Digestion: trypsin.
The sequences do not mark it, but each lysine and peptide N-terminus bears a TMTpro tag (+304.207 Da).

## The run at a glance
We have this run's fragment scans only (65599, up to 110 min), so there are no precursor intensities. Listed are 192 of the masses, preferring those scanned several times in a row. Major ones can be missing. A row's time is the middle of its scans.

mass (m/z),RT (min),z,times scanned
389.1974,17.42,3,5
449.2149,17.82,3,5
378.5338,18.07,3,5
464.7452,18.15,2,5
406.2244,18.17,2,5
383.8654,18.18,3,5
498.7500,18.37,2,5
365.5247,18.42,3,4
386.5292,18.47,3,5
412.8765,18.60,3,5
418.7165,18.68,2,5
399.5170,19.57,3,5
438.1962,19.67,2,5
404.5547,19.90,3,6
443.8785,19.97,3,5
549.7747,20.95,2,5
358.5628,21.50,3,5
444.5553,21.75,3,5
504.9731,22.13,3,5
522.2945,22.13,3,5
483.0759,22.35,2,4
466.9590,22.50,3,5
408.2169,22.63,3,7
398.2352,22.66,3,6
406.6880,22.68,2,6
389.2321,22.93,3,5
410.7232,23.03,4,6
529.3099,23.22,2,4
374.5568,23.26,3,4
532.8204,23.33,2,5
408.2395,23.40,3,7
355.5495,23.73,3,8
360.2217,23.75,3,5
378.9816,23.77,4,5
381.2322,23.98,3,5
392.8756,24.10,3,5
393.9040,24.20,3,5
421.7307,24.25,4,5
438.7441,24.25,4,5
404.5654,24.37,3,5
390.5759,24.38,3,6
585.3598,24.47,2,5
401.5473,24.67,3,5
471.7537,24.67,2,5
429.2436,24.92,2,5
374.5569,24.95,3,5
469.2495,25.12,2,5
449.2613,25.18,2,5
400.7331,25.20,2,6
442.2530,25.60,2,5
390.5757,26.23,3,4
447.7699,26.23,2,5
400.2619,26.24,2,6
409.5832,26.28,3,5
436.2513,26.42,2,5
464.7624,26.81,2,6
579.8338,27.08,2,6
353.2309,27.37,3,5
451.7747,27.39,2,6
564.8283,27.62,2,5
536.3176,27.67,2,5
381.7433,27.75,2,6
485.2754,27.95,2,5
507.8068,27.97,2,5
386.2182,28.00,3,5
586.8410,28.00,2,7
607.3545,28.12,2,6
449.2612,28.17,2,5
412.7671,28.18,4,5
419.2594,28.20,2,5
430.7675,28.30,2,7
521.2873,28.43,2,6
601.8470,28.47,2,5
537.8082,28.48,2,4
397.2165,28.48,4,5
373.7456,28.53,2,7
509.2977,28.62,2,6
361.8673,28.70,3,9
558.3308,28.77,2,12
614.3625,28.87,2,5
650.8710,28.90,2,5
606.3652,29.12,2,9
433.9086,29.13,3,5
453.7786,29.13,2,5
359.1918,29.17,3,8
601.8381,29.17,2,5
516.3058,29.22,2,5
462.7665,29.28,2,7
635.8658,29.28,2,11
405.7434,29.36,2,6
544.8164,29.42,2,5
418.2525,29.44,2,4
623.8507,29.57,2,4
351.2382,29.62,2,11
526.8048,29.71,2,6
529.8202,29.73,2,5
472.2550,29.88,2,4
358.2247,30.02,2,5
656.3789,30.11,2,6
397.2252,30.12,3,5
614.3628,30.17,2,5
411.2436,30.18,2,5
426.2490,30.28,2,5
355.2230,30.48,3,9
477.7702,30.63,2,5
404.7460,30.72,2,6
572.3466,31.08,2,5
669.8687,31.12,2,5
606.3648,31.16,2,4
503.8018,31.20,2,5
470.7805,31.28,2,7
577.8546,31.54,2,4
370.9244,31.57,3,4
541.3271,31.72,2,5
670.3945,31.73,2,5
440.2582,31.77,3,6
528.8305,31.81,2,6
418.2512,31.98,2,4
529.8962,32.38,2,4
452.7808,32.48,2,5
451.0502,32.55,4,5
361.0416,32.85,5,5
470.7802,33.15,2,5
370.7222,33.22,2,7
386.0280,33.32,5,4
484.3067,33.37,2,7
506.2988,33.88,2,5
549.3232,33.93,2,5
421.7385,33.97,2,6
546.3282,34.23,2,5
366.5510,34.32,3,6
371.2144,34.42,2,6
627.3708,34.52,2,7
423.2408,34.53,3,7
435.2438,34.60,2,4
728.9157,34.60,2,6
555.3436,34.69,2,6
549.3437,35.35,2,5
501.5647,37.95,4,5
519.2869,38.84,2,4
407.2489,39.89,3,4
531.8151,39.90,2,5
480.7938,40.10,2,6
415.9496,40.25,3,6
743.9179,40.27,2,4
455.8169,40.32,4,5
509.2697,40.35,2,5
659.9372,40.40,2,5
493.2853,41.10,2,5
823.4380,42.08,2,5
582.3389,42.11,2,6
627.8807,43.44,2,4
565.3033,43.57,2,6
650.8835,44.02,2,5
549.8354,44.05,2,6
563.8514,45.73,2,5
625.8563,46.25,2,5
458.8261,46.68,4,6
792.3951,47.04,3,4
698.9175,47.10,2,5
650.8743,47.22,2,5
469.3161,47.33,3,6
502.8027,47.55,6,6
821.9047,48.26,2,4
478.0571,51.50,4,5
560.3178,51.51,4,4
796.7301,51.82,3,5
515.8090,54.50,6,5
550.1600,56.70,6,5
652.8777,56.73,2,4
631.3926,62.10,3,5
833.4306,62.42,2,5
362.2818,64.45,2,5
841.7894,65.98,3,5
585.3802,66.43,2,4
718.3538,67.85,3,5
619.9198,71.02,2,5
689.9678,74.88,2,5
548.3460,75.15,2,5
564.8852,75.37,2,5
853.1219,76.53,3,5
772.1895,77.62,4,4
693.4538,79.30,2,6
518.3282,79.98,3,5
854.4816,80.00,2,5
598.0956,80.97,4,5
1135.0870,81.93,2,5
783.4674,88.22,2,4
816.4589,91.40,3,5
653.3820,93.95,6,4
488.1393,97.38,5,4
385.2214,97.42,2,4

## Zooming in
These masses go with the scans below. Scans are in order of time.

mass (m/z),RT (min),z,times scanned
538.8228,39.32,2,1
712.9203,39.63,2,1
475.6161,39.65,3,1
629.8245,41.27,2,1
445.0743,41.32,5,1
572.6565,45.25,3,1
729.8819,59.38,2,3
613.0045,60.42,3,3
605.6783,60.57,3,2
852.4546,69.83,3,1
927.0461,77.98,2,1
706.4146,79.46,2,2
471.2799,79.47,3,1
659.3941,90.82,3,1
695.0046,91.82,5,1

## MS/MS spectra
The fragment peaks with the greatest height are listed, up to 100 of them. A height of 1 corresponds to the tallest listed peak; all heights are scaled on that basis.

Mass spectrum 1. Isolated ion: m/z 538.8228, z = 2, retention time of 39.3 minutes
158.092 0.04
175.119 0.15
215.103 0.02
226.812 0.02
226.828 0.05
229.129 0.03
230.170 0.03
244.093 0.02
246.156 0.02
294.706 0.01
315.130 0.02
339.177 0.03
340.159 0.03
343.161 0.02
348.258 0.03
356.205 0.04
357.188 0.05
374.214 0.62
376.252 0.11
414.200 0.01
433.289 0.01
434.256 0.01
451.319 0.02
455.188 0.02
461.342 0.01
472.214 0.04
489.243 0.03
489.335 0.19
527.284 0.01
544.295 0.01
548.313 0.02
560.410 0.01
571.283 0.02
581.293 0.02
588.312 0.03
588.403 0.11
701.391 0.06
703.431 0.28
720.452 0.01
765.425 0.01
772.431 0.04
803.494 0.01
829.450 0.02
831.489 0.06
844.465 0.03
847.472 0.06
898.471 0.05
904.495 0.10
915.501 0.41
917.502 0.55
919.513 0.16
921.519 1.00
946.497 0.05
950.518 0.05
Fragment matches: y(3)+ (374.214), b(4)+ (703.431), b(2)+ (489.335), y(1)+ (175.119), b(1)+ (376.252), b(3)+ (588.403), y(6)+ (701.391), b(5)+ (831.489), y(3)-NH3+ (357.188), y(1)-NH3+ (158.092), y(4)-NH3+ (472.214), y(3)-H2O+ (356.205), y(2)-NH3+ (229.129), y(4)+ (489.243), y(5)+ (588.312), a(1)+ (348.258), y(2)+ (246.156), y(5)-NH3+ (571.283), internal-VDQ (343.161), internal-DQA (315.130), a(5)+ (803.494), a(2)+ (461.342), internal-VDQA (414.200), a(3)+ (560.410)
Possible sequences: {"AIVDQAR": 0.99}

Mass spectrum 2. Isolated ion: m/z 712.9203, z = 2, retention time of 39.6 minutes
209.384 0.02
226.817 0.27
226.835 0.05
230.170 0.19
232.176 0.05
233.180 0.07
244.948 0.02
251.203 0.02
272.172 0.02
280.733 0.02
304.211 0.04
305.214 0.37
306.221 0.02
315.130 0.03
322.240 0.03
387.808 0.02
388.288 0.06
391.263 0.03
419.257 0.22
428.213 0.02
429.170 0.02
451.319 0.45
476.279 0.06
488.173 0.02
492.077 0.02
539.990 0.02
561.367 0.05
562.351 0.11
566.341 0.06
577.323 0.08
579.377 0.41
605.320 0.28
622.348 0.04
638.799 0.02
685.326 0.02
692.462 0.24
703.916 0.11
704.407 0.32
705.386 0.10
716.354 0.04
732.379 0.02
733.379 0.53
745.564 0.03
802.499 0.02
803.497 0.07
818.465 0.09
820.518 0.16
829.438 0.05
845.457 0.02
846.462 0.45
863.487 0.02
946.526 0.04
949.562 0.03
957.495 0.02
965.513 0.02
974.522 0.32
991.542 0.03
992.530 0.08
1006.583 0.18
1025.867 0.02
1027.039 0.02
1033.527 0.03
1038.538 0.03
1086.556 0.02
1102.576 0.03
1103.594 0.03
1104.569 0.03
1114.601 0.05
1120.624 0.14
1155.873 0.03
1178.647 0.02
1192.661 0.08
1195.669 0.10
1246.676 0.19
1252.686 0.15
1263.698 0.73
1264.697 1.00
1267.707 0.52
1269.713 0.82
Fragment matches: b(4)+ (733.379), b(5)+ (846.462), y(1)+ (451.319), y(2)+ (579.377), tag ion (305.214), b(6)+ (974.522), p-NH3++ (704.407), b(3)+ (605.320), y(3)+ (692.462), b(1)+ (419.257), y(6)+ (1006.583), y(4)+ (820.518), p-H2O++ (703.916), y(2)-NH3+ (562.351), a(4)+ (705.386), a(5)+ (818.465), a(3)+ (577.323), y(4)-NH3+ (803.497), b(2)+ (476.279), b(5)-NH3+ (829.438), y(2)-H2O+ (561.367), a(6)+ (946.526), b(4)-NH3+ (716.354), y(5)+ (949.562), internal-GEQ (315.130), a(1)+ (391.263), b(6)-NH3+ (957.495), internal-GEQI (428.213)
Possible sequences: {"NGEQIQK": 0.99}

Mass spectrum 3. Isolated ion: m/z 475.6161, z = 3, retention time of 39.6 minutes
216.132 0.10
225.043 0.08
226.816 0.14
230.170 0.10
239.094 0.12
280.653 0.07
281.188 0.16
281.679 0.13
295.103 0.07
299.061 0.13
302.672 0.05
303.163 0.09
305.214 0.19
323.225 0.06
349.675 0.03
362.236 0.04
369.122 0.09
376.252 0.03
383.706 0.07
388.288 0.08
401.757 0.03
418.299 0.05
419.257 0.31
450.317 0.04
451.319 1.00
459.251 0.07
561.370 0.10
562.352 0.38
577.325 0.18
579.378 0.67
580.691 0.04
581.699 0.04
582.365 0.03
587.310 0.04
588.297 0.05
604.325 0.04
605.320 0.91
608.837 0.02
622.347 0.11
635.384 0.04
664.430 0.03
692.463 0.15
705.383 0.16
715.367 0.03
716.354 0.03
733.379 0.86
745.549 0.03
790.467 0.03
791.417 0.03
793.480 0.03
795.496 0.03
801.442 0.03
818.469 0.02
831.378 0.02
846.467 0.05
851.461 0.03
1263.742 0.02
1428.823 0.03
The same neutral mass as scan 2, in a different charge state and at about the same time. Shared peaks include scan 2's b(1)+, b(3)+, b(4)+, b(5)+, y(1)+, y(2)+ and y(3)+.
Fragment matches: y(1)+ (451.319), b(3)+ (605.320), b(4)+ (733.379), y(2)+ (579.378), y(2)-NH3+ (562.352), b(1)+ (419.257), tag ion (305.214), a(3)+ (577.325), a(4)+ (705.383), y(3)+ (692.463), y(2)-NH3++ (281.679), y(2)-H2O+ (561.370), b(2)-NH3+ (459.251), b(5)+ (846.467), b(3)-NH3+ (588.297), b(3)-H2O+ (587.310), b(4)-NH3+ (716.354), b(4)-H2O+ (715.367), a(5)+ (818.469)
Possible sequences: {"NGEQIQK": 0.95}

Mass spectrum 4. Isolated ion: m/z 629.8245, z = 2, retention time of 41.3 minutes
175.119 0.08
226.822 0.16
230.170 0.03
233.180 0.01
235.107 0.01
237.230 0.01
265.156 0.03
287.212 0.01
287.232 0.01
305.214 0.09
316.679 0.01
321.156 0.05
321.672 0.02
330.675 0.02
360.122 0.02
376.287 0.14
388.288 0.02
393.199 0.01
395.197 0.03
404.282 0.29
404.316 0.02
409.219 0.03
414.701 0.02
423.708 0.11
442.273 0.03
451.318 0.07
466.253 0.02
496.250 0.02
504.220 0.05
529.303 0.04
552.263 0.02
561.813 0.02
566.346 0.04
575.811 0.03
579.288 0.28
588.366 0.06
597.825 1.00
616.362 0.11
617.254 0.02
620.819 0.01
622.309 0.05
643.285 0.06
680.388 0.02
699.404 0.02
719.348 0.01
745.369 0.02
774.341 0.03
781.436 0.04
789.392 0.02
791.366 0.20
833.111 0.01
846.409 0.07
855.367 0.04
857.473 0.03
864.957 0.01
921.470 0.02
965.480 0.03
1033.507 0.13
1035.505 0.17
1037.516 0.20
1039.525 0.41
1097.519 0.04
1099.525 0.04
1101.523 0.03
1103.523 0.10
Fragment matches: p-CH4SO++ (597.825), b(1)+ (404.282), y(5)-CH4SO+ (579.288), y(7)-CH4SO+ (791.366), a(1)+ (376.287), b(3)+ (616.362), tag ion (305.214), y(1)+ (175.119), y(5)+ (643.285), a(3)+ (588.366), y(2)-NH3+ (321.156), y(7)+ (855.367), b(6)-CH4SO+ (857.473), y(3)+ (409.219), y(4)+ (496.250), b(6)+ (921.470), b(4)-CH4SO+ (699.404), p-H2O++ (620.819)
Possible sequences: {"VPDM(ox)SAYR": 0.99}

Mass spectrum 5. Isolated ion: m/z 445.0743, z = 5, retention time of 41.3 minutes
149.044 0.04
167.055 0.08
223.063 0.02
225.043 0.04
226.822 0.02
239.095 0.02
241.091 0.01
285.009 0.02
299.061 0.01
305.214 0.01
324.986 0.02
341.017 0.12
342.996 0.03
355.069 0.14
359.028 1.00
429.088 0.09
Fragment matches: no assignments
Possible sequences: none found

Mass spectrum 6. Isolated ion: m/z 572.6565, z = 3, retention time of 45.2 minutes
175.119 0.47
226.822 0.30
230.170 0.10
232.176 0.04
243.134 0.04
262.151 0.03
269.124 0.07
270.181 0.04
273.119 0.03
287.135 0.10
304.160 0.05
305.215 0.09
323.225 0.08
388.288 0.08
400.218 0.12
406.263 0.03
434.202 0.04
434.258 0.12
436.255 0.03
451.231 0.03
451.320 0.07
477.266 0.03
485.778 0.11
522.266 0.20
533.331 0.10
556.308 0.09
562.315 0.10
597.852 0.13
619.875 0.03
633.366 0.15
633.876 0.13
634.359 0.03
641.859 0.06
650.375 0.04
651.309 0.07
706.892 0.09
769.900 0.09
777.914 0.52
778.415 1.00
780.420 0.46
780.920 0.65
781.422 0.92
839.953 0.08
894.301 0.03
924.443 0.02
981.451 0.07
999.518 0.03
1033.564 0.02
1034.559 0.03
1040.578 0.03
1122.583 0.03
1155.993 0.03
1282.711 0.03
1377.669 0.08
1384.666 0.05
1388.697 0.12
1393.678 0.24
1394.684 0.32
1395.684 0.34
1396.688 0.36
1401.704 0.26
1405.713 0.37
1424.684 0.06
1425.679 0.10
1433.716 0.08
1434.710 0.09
Fragment matches: y(1)+ (175.119), y(4)+ (522.266), b(6)++ (633.366), b(5)++ (597.852), b(1)+ (434.258), b(4)++ (533.331), y(2)-NH3+ (287.135), b(2)+ (562.315), tag ion (305.215), y(5)+ (651.309), y(8)++ (641.859), y(2)+ (304.160), y(3)-NH3+ (434.202), y(8)+ (1282.711), a(1)+ (406.263), y(3)+ (451.231)
Possible sequences: {"EQAKEAFER": 0.99}

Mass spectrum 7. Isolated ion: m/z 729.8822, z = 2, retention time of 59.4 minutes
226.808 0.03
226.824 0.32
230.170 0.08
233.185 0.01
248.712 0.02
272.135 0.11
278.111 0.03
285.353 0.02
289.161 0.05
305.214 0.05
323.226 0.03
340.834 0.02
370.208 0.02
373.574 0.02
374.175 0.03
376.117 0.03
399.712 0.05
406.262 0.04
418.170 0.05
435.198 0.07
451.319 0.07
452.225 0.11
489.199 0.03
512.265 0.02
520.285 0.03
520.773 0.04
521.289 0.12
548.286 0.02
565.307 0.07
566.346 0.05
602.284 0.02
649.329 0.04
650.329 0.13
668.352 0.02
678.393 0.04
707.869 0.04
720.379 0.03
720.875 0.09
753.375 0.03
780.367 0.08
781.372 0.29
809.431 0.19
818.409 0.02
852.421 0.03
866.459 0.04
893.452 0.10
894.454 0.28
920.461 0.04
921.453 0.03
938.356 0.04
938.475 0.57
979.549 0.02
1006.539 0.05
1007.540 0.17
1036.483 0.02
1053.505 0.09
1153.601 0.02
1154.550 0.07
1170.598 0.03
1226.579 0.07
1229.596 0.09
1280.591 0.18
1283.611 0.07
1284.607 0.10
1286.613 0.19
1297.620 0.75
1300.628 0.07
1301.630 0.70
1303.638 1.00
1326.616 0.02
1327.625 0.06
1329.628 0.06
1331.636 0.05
Fragment matches: y(7)+ (938.475), b(4)+ (781.372), b(5)+ (894.454), y(6)+ (809.431), b(6)+ (1007.540), b(3)+ (650.329), b(2)+ (521.289), y(2)-NH3+ (272.135), y(3)+ (452.225), y(8)+ (1053.505), p-H2O++ (720.875), y(3)-NH3+ (435.198), y(4)+ (565.307), tag ion (305.214), y(2)+ (289.161), a(5)+ (866.459), y(5)+ (678.393), y(7)-H2O+ (920.461), b(1)+ (406.262), y(7)-NH3+ (921.453), b(7)+ (1170.598), a(4)+ (753.375), internal-EML (374.175), internal-DEM (376.117), internal-DEML (489.199), y(4)-NH3+ (548.286), a(6)+ (979.549), y(8)-NH3+ (1036.483)
Possible sequences: {"TDEMLIYNR": 0.99}

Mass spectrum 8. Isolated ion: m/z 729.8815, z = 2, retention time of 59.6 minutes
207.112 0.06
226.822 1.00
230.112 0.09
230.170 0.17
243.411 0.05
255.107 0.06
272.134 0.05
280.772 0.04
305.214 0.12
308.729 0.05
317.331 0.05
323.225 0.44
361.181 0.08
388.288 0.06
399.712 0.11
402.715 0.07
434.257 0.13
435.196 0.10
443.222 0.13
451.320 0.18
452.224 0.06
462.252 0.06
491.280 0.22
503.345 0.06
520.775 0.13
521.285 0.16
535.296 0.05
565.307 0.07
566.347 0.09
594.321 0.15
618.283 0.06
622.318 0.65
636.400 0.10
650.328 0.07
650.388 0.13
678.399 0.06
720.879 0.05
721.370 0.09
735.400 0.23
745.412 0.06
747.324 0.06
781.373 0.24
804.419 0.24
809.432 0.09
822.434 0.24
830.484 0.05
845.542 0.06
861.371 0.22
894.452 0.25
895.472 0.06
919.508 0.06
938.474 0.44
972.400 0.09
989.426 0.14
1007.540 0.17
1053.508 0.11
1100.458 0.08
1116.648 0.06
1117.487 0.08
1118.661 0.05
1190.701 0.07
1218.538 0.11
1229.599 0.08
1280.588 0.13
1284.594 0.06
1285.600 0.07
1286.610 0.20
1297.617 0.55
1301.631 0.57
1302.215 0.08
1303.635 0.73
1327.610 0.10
Same precursor as scan 7 and at about the same time. The peaks in common include scan 7's b(5)+, b(6)+, y(3)+, y(4)+, y(5)+, y(6)+, y(7)+ and y(8)+.
Fragment matches: y(7)+ (938.474), b(5)+ (894.452), b(4)+ (781.373), b(6)+ (1007.540), b(2)+ (521.285), tag ion (305.214), y(8)+ (1053.508), y(3)-NH3+ (435.196), p-NH3++ (721.370), y(6)+ (809.432), b(3)+ (650.328), y(4)+ (565.307), y(3)+ (452.224), y(5)+ (678.399), p-H2O++ (720.879), y(2)-NH3+ (272.134)
Possible sequences: {"TDEMLIYNR": 0.99}

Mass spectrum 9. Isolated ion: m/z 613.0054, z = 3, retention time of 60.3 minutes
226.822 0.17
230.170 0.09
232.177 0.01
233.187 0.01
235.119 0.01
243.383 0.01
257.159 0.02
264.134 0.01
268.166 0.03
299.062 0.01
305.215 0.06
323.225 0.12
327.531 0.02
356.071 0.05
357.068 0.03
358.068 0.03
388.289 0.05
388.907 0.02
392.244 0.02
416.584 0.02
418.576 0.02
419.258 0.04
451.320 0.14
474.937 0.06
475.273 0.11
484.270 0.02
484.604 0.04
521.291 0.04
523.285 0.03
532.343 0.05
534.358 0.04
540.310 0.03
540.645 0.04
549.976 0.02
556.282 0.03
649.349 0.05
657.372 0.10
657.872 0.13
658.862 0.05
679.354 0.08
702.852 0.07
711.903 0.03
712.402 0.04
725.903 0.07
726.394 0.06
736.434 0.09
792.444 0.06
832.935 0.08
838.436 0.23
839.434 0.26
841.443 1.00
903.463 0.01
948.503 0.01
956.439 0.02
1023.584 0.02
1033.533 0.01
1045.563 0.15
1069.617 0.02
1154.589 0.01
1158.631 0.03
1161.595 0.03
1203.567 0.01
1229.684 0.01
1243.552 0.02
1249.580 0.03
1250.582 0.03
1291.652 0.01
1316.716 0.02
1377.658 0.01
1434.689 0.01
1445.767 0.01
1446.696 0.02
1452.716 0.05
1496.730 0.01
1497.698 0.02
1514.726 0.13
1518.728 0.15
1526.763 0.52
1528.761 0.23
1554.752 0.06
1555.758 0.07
Fragment matches: y(6)+ (1045.563), y(1)+ (451.320), b(4)+ (679.354), tag ion (305.215), b(5)+ (792.444), y(9)++ (658.862), b(2)+ (521.291), y(6)++ (523.285), y(9)+ (1316.716), b(1)+ (392.244), y(5)+ (948.503), y(10)+ (1445.767), y(8)+ (1229.684)
Possible sequences: {"SESAIPAEQFK with a sodium ion in place of a proton (+21.982 Da); the site is not settled": 0.40}

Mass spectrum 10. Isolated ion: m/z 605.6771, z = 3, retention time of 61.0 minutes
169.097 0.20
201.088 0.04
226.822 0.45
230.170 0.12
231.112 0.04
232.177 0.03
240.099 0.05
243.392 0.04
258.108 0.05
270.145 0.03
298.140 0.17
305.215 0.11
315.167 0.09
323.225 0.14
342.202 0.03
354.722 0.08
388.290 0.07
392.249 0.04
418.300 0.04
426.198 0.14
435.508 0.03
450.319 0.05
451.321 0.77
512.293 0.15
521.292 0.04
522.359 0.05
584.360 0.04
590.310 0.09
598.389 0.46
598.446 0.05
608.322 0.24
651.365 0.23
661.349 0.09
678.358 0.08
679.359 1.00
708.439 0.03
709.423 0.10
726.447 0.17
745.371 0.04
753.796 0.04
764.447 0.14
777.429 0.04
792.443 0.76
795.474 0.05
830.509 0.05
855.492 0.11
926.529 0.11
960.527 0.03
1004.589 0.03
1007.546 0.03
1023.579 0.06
Fragment matches: b(4)+ (679.359), y(1)+ (451.321), b(5)+ (792.443), y(2)+ (598.389), b(3)+ (608.322), a(4)+ (651.365), internal-PA (169.097), internal-PAE (298.140), y(3)+ (726.447), y(6)++ (512.293), a(5)+ (764.447), internal-PAEQ (426.198), tag ion (305.215), y(5)+ (926.529), y(4)+ (855.492), y(3)-NH3+ (709.423), b(3)-H2O+ (590.310), b(4)-H2O+ (661.349), y(6)+ (1023.579), internal-EQ-H2O (240.099), internal-EQ (258.108), b(2)+ (521.292), b(1)+ (392.249), internal-AE (201.088), y(3)-H2O+ (708.439), b(7)+ (960.527)
Possible sequences: {"SESAIPAEQFK": 0.99}

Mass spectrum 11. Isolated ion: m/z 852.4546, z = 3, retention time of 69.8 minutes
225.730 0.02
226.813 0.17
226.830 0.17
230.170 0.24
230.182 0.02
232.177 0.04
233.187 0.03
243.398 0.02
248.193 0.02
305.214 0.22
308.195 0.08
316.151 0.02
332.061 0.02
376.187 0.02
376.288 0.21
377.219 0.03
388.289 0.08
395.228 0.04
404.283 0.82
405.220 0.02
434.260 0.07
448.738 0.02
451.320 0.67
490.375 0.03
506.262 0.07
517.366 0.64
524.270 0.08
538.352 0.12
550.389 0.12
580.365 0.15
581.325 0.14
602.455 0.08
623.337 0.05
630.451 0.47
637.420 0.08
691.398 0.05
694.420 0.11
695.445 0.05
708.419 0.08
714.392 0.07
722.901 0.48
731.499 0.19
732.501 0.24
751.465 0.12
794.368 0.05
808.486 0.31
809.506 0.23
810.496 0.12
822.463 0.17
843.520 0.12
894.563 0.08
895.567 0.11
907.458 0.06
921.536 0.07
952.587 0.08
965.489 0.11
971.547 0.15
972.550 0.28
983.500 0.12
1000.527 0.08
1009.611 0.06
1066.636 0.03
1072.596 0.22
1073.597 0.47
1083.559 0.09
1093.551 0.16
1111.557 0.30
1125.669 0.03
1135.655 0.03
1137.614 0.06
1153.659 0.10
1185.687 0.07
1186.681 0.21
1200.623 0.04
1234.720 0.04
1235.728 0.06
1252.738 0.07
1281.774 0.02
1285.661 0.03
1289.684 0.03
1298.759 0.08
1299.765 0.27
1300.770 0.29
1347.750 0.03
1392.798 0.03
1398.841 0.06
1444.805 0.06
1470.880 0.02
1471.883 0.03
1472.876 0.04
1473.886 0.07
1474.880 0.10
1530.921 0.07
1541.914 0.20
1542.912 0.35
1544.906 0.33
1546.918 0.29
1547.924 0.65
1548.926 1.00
Fragment matches: y(1)+ (451.320), y(10)++ (722.901), b(7)+ (1111.557), tag ion (305.214), y(4)+ (822.463), b(7)-H2O+ (1093.551), y(2)+ (580.365), b(2)+ (581.325), b(6)+ (983.500), b(3)+ (694.420), b(6)-H2O+ (965.489), y(3)+ (708.419), y(5)+ (921.536), b(1)+ (434.260), y(10)-NH3++ (714.392), y(10)+ (1444.805), y(7)+ (1137.614), y(3)-NH3+ (691.398), y(9)+ (1347.750)
Possible sequences: {"EFIDSSQPPLSEVNQEK": 0.99}
Likely co-fragmented peptide: VLITYGGGSVK, charge 2, m/z 851.52; its peaks: b(2)+ (517.366), y(2)+ (550.389), b(3)+ (630.451), y(3)+ (637.420), b(4)+ (731.499), y(5)+ (751.465), y(6)+ (808.486), b(5)+ (894.563), y(7)+ (971.547), y(8)+ (1072.596), y(9)+ (1185.687), y(10)+ (1298.759)

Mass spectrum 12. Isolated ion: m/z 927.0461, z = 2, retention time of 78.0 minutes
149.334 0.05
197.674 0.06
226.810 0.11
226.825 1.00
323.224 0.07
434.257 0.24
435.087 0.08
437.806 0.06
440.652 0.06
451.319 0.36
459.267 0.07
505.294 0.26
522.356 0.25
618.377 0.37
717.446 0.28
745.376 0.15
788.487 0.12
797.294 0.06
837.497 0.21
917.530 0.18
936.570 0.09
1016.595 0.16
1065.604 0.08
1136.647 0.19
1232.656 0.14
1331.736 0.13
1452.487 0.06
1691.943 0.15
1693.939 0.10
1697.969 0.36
Fragment matches: b(3)+ (618.377), y(1)+ (451.319), b(4)+ (717.446), b(2)+ (505.294), y(2)+ (522.356), b(1)+ (434.257), y(5)+ (837.497), y(8)+ (1136.647), b(6)+ (917.530), b(7)+ (1016.595), b(10)+ (1331.736), b(5)+ (788.487), y(6)+ (936.570), y(7)+ (1065.604)
Possible sequences: {"Q(deam)AIVAEVSEVAK": 0.99}

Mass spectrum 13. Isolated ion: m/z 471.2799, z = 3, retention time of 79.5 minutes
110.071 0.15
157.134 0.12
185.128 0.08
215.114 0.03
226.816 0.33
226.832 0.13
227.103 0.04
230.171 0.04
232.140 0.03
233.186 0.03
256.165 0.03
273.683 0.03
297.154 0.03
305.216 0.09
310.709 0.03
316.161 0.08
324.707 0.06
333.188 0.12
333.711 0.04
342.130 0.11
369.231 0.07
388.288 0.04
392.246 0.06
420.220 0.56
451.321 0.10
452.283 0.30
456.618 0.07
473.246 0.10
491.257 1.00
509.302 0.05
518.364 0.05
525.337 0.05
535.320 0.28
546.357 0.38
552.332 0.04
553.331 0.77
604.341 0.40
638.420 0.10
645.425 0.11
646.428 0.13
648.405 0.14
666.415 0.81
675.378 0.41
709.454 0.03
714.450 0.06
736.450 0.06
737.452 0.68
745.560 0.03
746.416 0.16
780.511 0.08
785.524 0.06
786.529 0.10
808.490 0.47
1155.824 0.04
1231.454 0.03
Fragment matches: y(5)+ (491.257), b(3)+ (666.415), b(2)+ (553.331), b(4)+ (737.452), y(4)+ (420.220), b(5)+ (808.490), y(7)+ (675.378), y(6)+ (604.341), b(1)+ (452.283), b(2)-H2O+ (535.320), y(8)+ (746.416), b(3)-H2O+ (648.405), internal-LA-CO (157.134), y(3)+ (333.188), a(3)+ (638.420), y(5)-H2O+ (473.246), tag ion (305.216), internal-LA (185.128), y(3)-NH3+ (316.161), a(2)+ (525.337), a(4)+ (709.454), y(2)-NH3+ (215.114), y(2)+ (232.140), internal-LAA (256.165)
Possible sequences: {"FTLAALASTGR": 0.99}

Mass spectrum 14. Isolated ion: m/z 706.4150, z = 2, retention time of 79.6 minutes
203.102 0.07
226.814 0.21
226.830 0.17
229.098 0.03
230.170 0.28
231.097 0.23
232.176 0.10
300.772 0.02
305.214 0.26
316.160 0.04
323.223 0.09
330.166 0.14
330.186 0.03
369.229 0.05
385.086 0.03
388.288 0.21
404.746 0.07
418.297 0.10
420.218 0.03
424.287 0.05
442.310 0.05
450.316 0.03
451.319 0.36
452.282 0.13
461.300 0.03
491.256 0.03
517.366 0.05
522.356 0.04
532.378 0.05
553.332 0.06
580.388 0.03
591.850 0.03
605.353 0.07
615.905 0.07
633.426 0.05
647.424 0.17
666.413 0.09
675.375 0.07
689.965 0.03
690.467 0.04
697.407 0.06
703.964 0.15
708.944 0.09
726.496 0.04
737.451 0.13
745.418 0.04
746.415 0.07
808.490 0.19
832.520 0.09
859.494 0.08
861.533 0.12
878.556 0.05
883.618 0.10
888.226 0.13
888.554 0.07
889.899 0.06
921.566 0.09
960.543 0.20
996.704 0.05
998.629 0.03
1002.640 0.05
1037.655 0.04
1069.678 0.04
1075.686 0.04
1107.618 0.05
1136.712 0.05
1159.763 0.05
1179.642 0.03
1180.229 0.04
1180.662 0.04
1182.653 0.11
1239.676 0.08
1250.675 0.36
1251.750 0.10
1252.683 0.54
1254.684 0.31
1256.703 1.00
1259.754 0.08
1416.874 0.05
Same neutral mass as scan 13, at another charge and at about the same time. Shared peaks include that scan's b(2)+, b(3)+, b(4)+, b(5)+, y(4)+, y(5)+, y(7)+ and y(8)+.
Fragment matches: tag ion (305.214), y(10)+ (960.543), b(5)+ (808.490), b(1)+ (452.282), b(4)+ (737.451), b(3)+ (666.413), b(6)+ (921.566), y(9)+ (859.494), y(7)+ (675.375), y(8)+ (746.415), b(2)+ (553.332), p-H2O++ (697.407), a(1)+ (424.287), y(3)-NH3+ (316.160), y(4)+ (420.218), y(5)+ (491.256)
Possible sequences: {"FTLAALASTGR": 0.99}

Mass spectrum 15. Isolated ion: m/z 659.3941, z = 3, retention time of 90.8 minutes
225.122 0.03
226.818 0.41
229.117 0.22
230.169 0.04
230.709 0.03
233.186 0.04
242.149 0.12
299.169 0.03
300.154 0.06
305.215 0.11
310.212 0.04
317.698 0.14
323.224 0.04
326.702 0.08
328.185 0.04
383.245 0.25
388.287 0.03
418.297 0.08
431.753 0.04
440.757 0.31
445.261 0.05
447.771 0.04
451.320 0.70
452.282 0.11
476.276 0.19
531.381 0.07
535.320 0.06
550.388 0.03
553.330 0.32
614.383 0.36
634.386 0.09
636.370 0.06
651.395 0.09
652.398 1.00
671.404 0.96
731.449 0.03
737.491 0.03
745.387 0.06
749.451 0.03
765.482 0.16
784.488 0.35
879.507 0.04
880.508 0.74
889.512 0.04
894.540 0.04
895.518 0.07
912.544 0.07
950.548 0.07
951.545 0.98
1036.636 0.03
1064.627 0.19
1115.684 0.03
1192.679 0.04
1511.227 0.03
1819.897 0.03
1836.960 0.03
Fragment matches: b(3)+ (652.398), b(6)+ (951.545), y(3)+ (671.404), b(5)+ (880.508), y(1)+ (451.320), y(2)+ (614.383), y(4)+ (784.488), b(2)+ (553.330), internal-LD (229.117), b(7)+ (1064.627), b(4)+ (765.482), internal-LQ (242.149), tag ion (305.215), b(1)+ (452.282), b(3)-H2O+ (634.386), y(5)+ (912.544), y(5)-NH3+ (895.518), b(2)-H2O+ (535.320), internal-LDA (300.154), internal-VLD (328.185), b(8)+ (1192.679), internal-QLG (299.169), a(4)+ (737.491), a(7)+ (1036.636)
Possible sequences: {"FTVLDALQLGYK": 0.99}

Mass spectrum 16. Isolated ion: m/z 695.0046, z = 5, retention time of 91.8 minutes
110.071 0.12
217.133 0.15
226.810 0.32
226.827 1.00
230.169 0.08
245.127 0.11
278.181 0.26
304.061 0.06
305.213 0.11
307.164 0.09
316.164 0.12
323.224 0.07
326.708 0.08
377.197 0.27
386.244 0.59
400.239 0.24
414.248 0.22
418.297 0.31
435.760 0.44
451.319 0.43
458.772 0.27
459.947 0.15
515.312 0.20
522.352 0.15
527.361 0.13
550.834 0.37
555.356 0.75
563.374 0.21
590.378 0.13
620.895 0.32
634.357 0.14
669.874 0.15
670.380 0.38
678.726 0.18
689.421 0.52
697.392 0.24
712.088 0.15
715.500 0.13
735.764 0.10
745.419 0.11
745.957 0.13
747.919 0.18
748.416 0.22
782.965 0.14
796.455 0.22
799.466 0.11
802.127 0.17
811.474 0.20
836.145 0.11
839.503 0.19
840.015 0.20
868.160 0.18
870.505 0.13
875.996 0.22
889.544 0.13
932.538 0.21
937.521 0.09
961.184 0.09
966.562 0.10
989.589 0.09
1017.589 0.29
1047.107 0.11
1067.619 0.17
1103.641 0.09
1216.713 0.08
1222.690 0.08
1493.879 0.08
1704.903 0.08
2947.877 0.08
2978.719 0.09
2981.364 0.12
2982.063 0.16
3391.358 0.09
Fragment matches: b(2)+ (555.356), y(6)++ (689.421), b(5)++ (435.760), y(1)+ (451.319), y(5)++ (620.895), b(1)+ (418.297), y(12)++ (1017.589), b(2)++ (278.181), b(4)++ (400.239), b(12)++ isotope (748.416), y(9)++ (875.996), y(10)++ (932.538), y(4)++ (563.374), y(8)++ (811.474), b(12)++ (747.919), y(12)+++ (678.726), y(6)+++ (459.947), internal-PF-CO (217.133), b(10)++ (669.874), b(9)++ (634.357), a(2)+ (527.361), b(5)+ (870.505), y(7)++ (745.957), imm. H (110.071), internal-PFA (316.164), tag ion (305.213), b(4)+ (799.466), internal-PF (245.127), b(3)++ (326.708)
Possible sequences: {"LHPFAPTAQAVGLIEMIHDLEKK": 0.99}

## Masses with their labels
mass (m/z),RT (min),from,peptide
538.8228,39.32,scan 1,AIVDQAR
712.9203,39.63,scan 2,NGEQIQK
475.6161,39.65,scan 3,NGEQIQK
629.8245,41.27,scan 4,VPDM(ox)SAYR
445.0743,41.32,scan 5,no label
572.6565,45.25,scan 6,EQAKEAFER
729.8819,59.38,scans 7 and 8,TDEMLIYNR
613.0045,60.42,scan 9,"SESAIPAEQFK plus a sodium ion in place of a proton (+21.982 Da), site not determined (only a guess)"
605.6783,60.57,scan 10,SESAIPAEQFK
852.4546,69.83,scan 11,EFIDSSQPPLSEVNQEK
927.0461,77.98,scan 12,Q(deam)AIVAEVSEVAK
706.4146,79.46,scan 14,FTLAALASTGR
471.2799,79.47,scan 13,FTLAALASTGR
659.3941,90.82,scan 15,FTVLDALQLGYK
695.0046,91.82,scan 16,LHPFAPTAQAVGLIEMIHDLEKK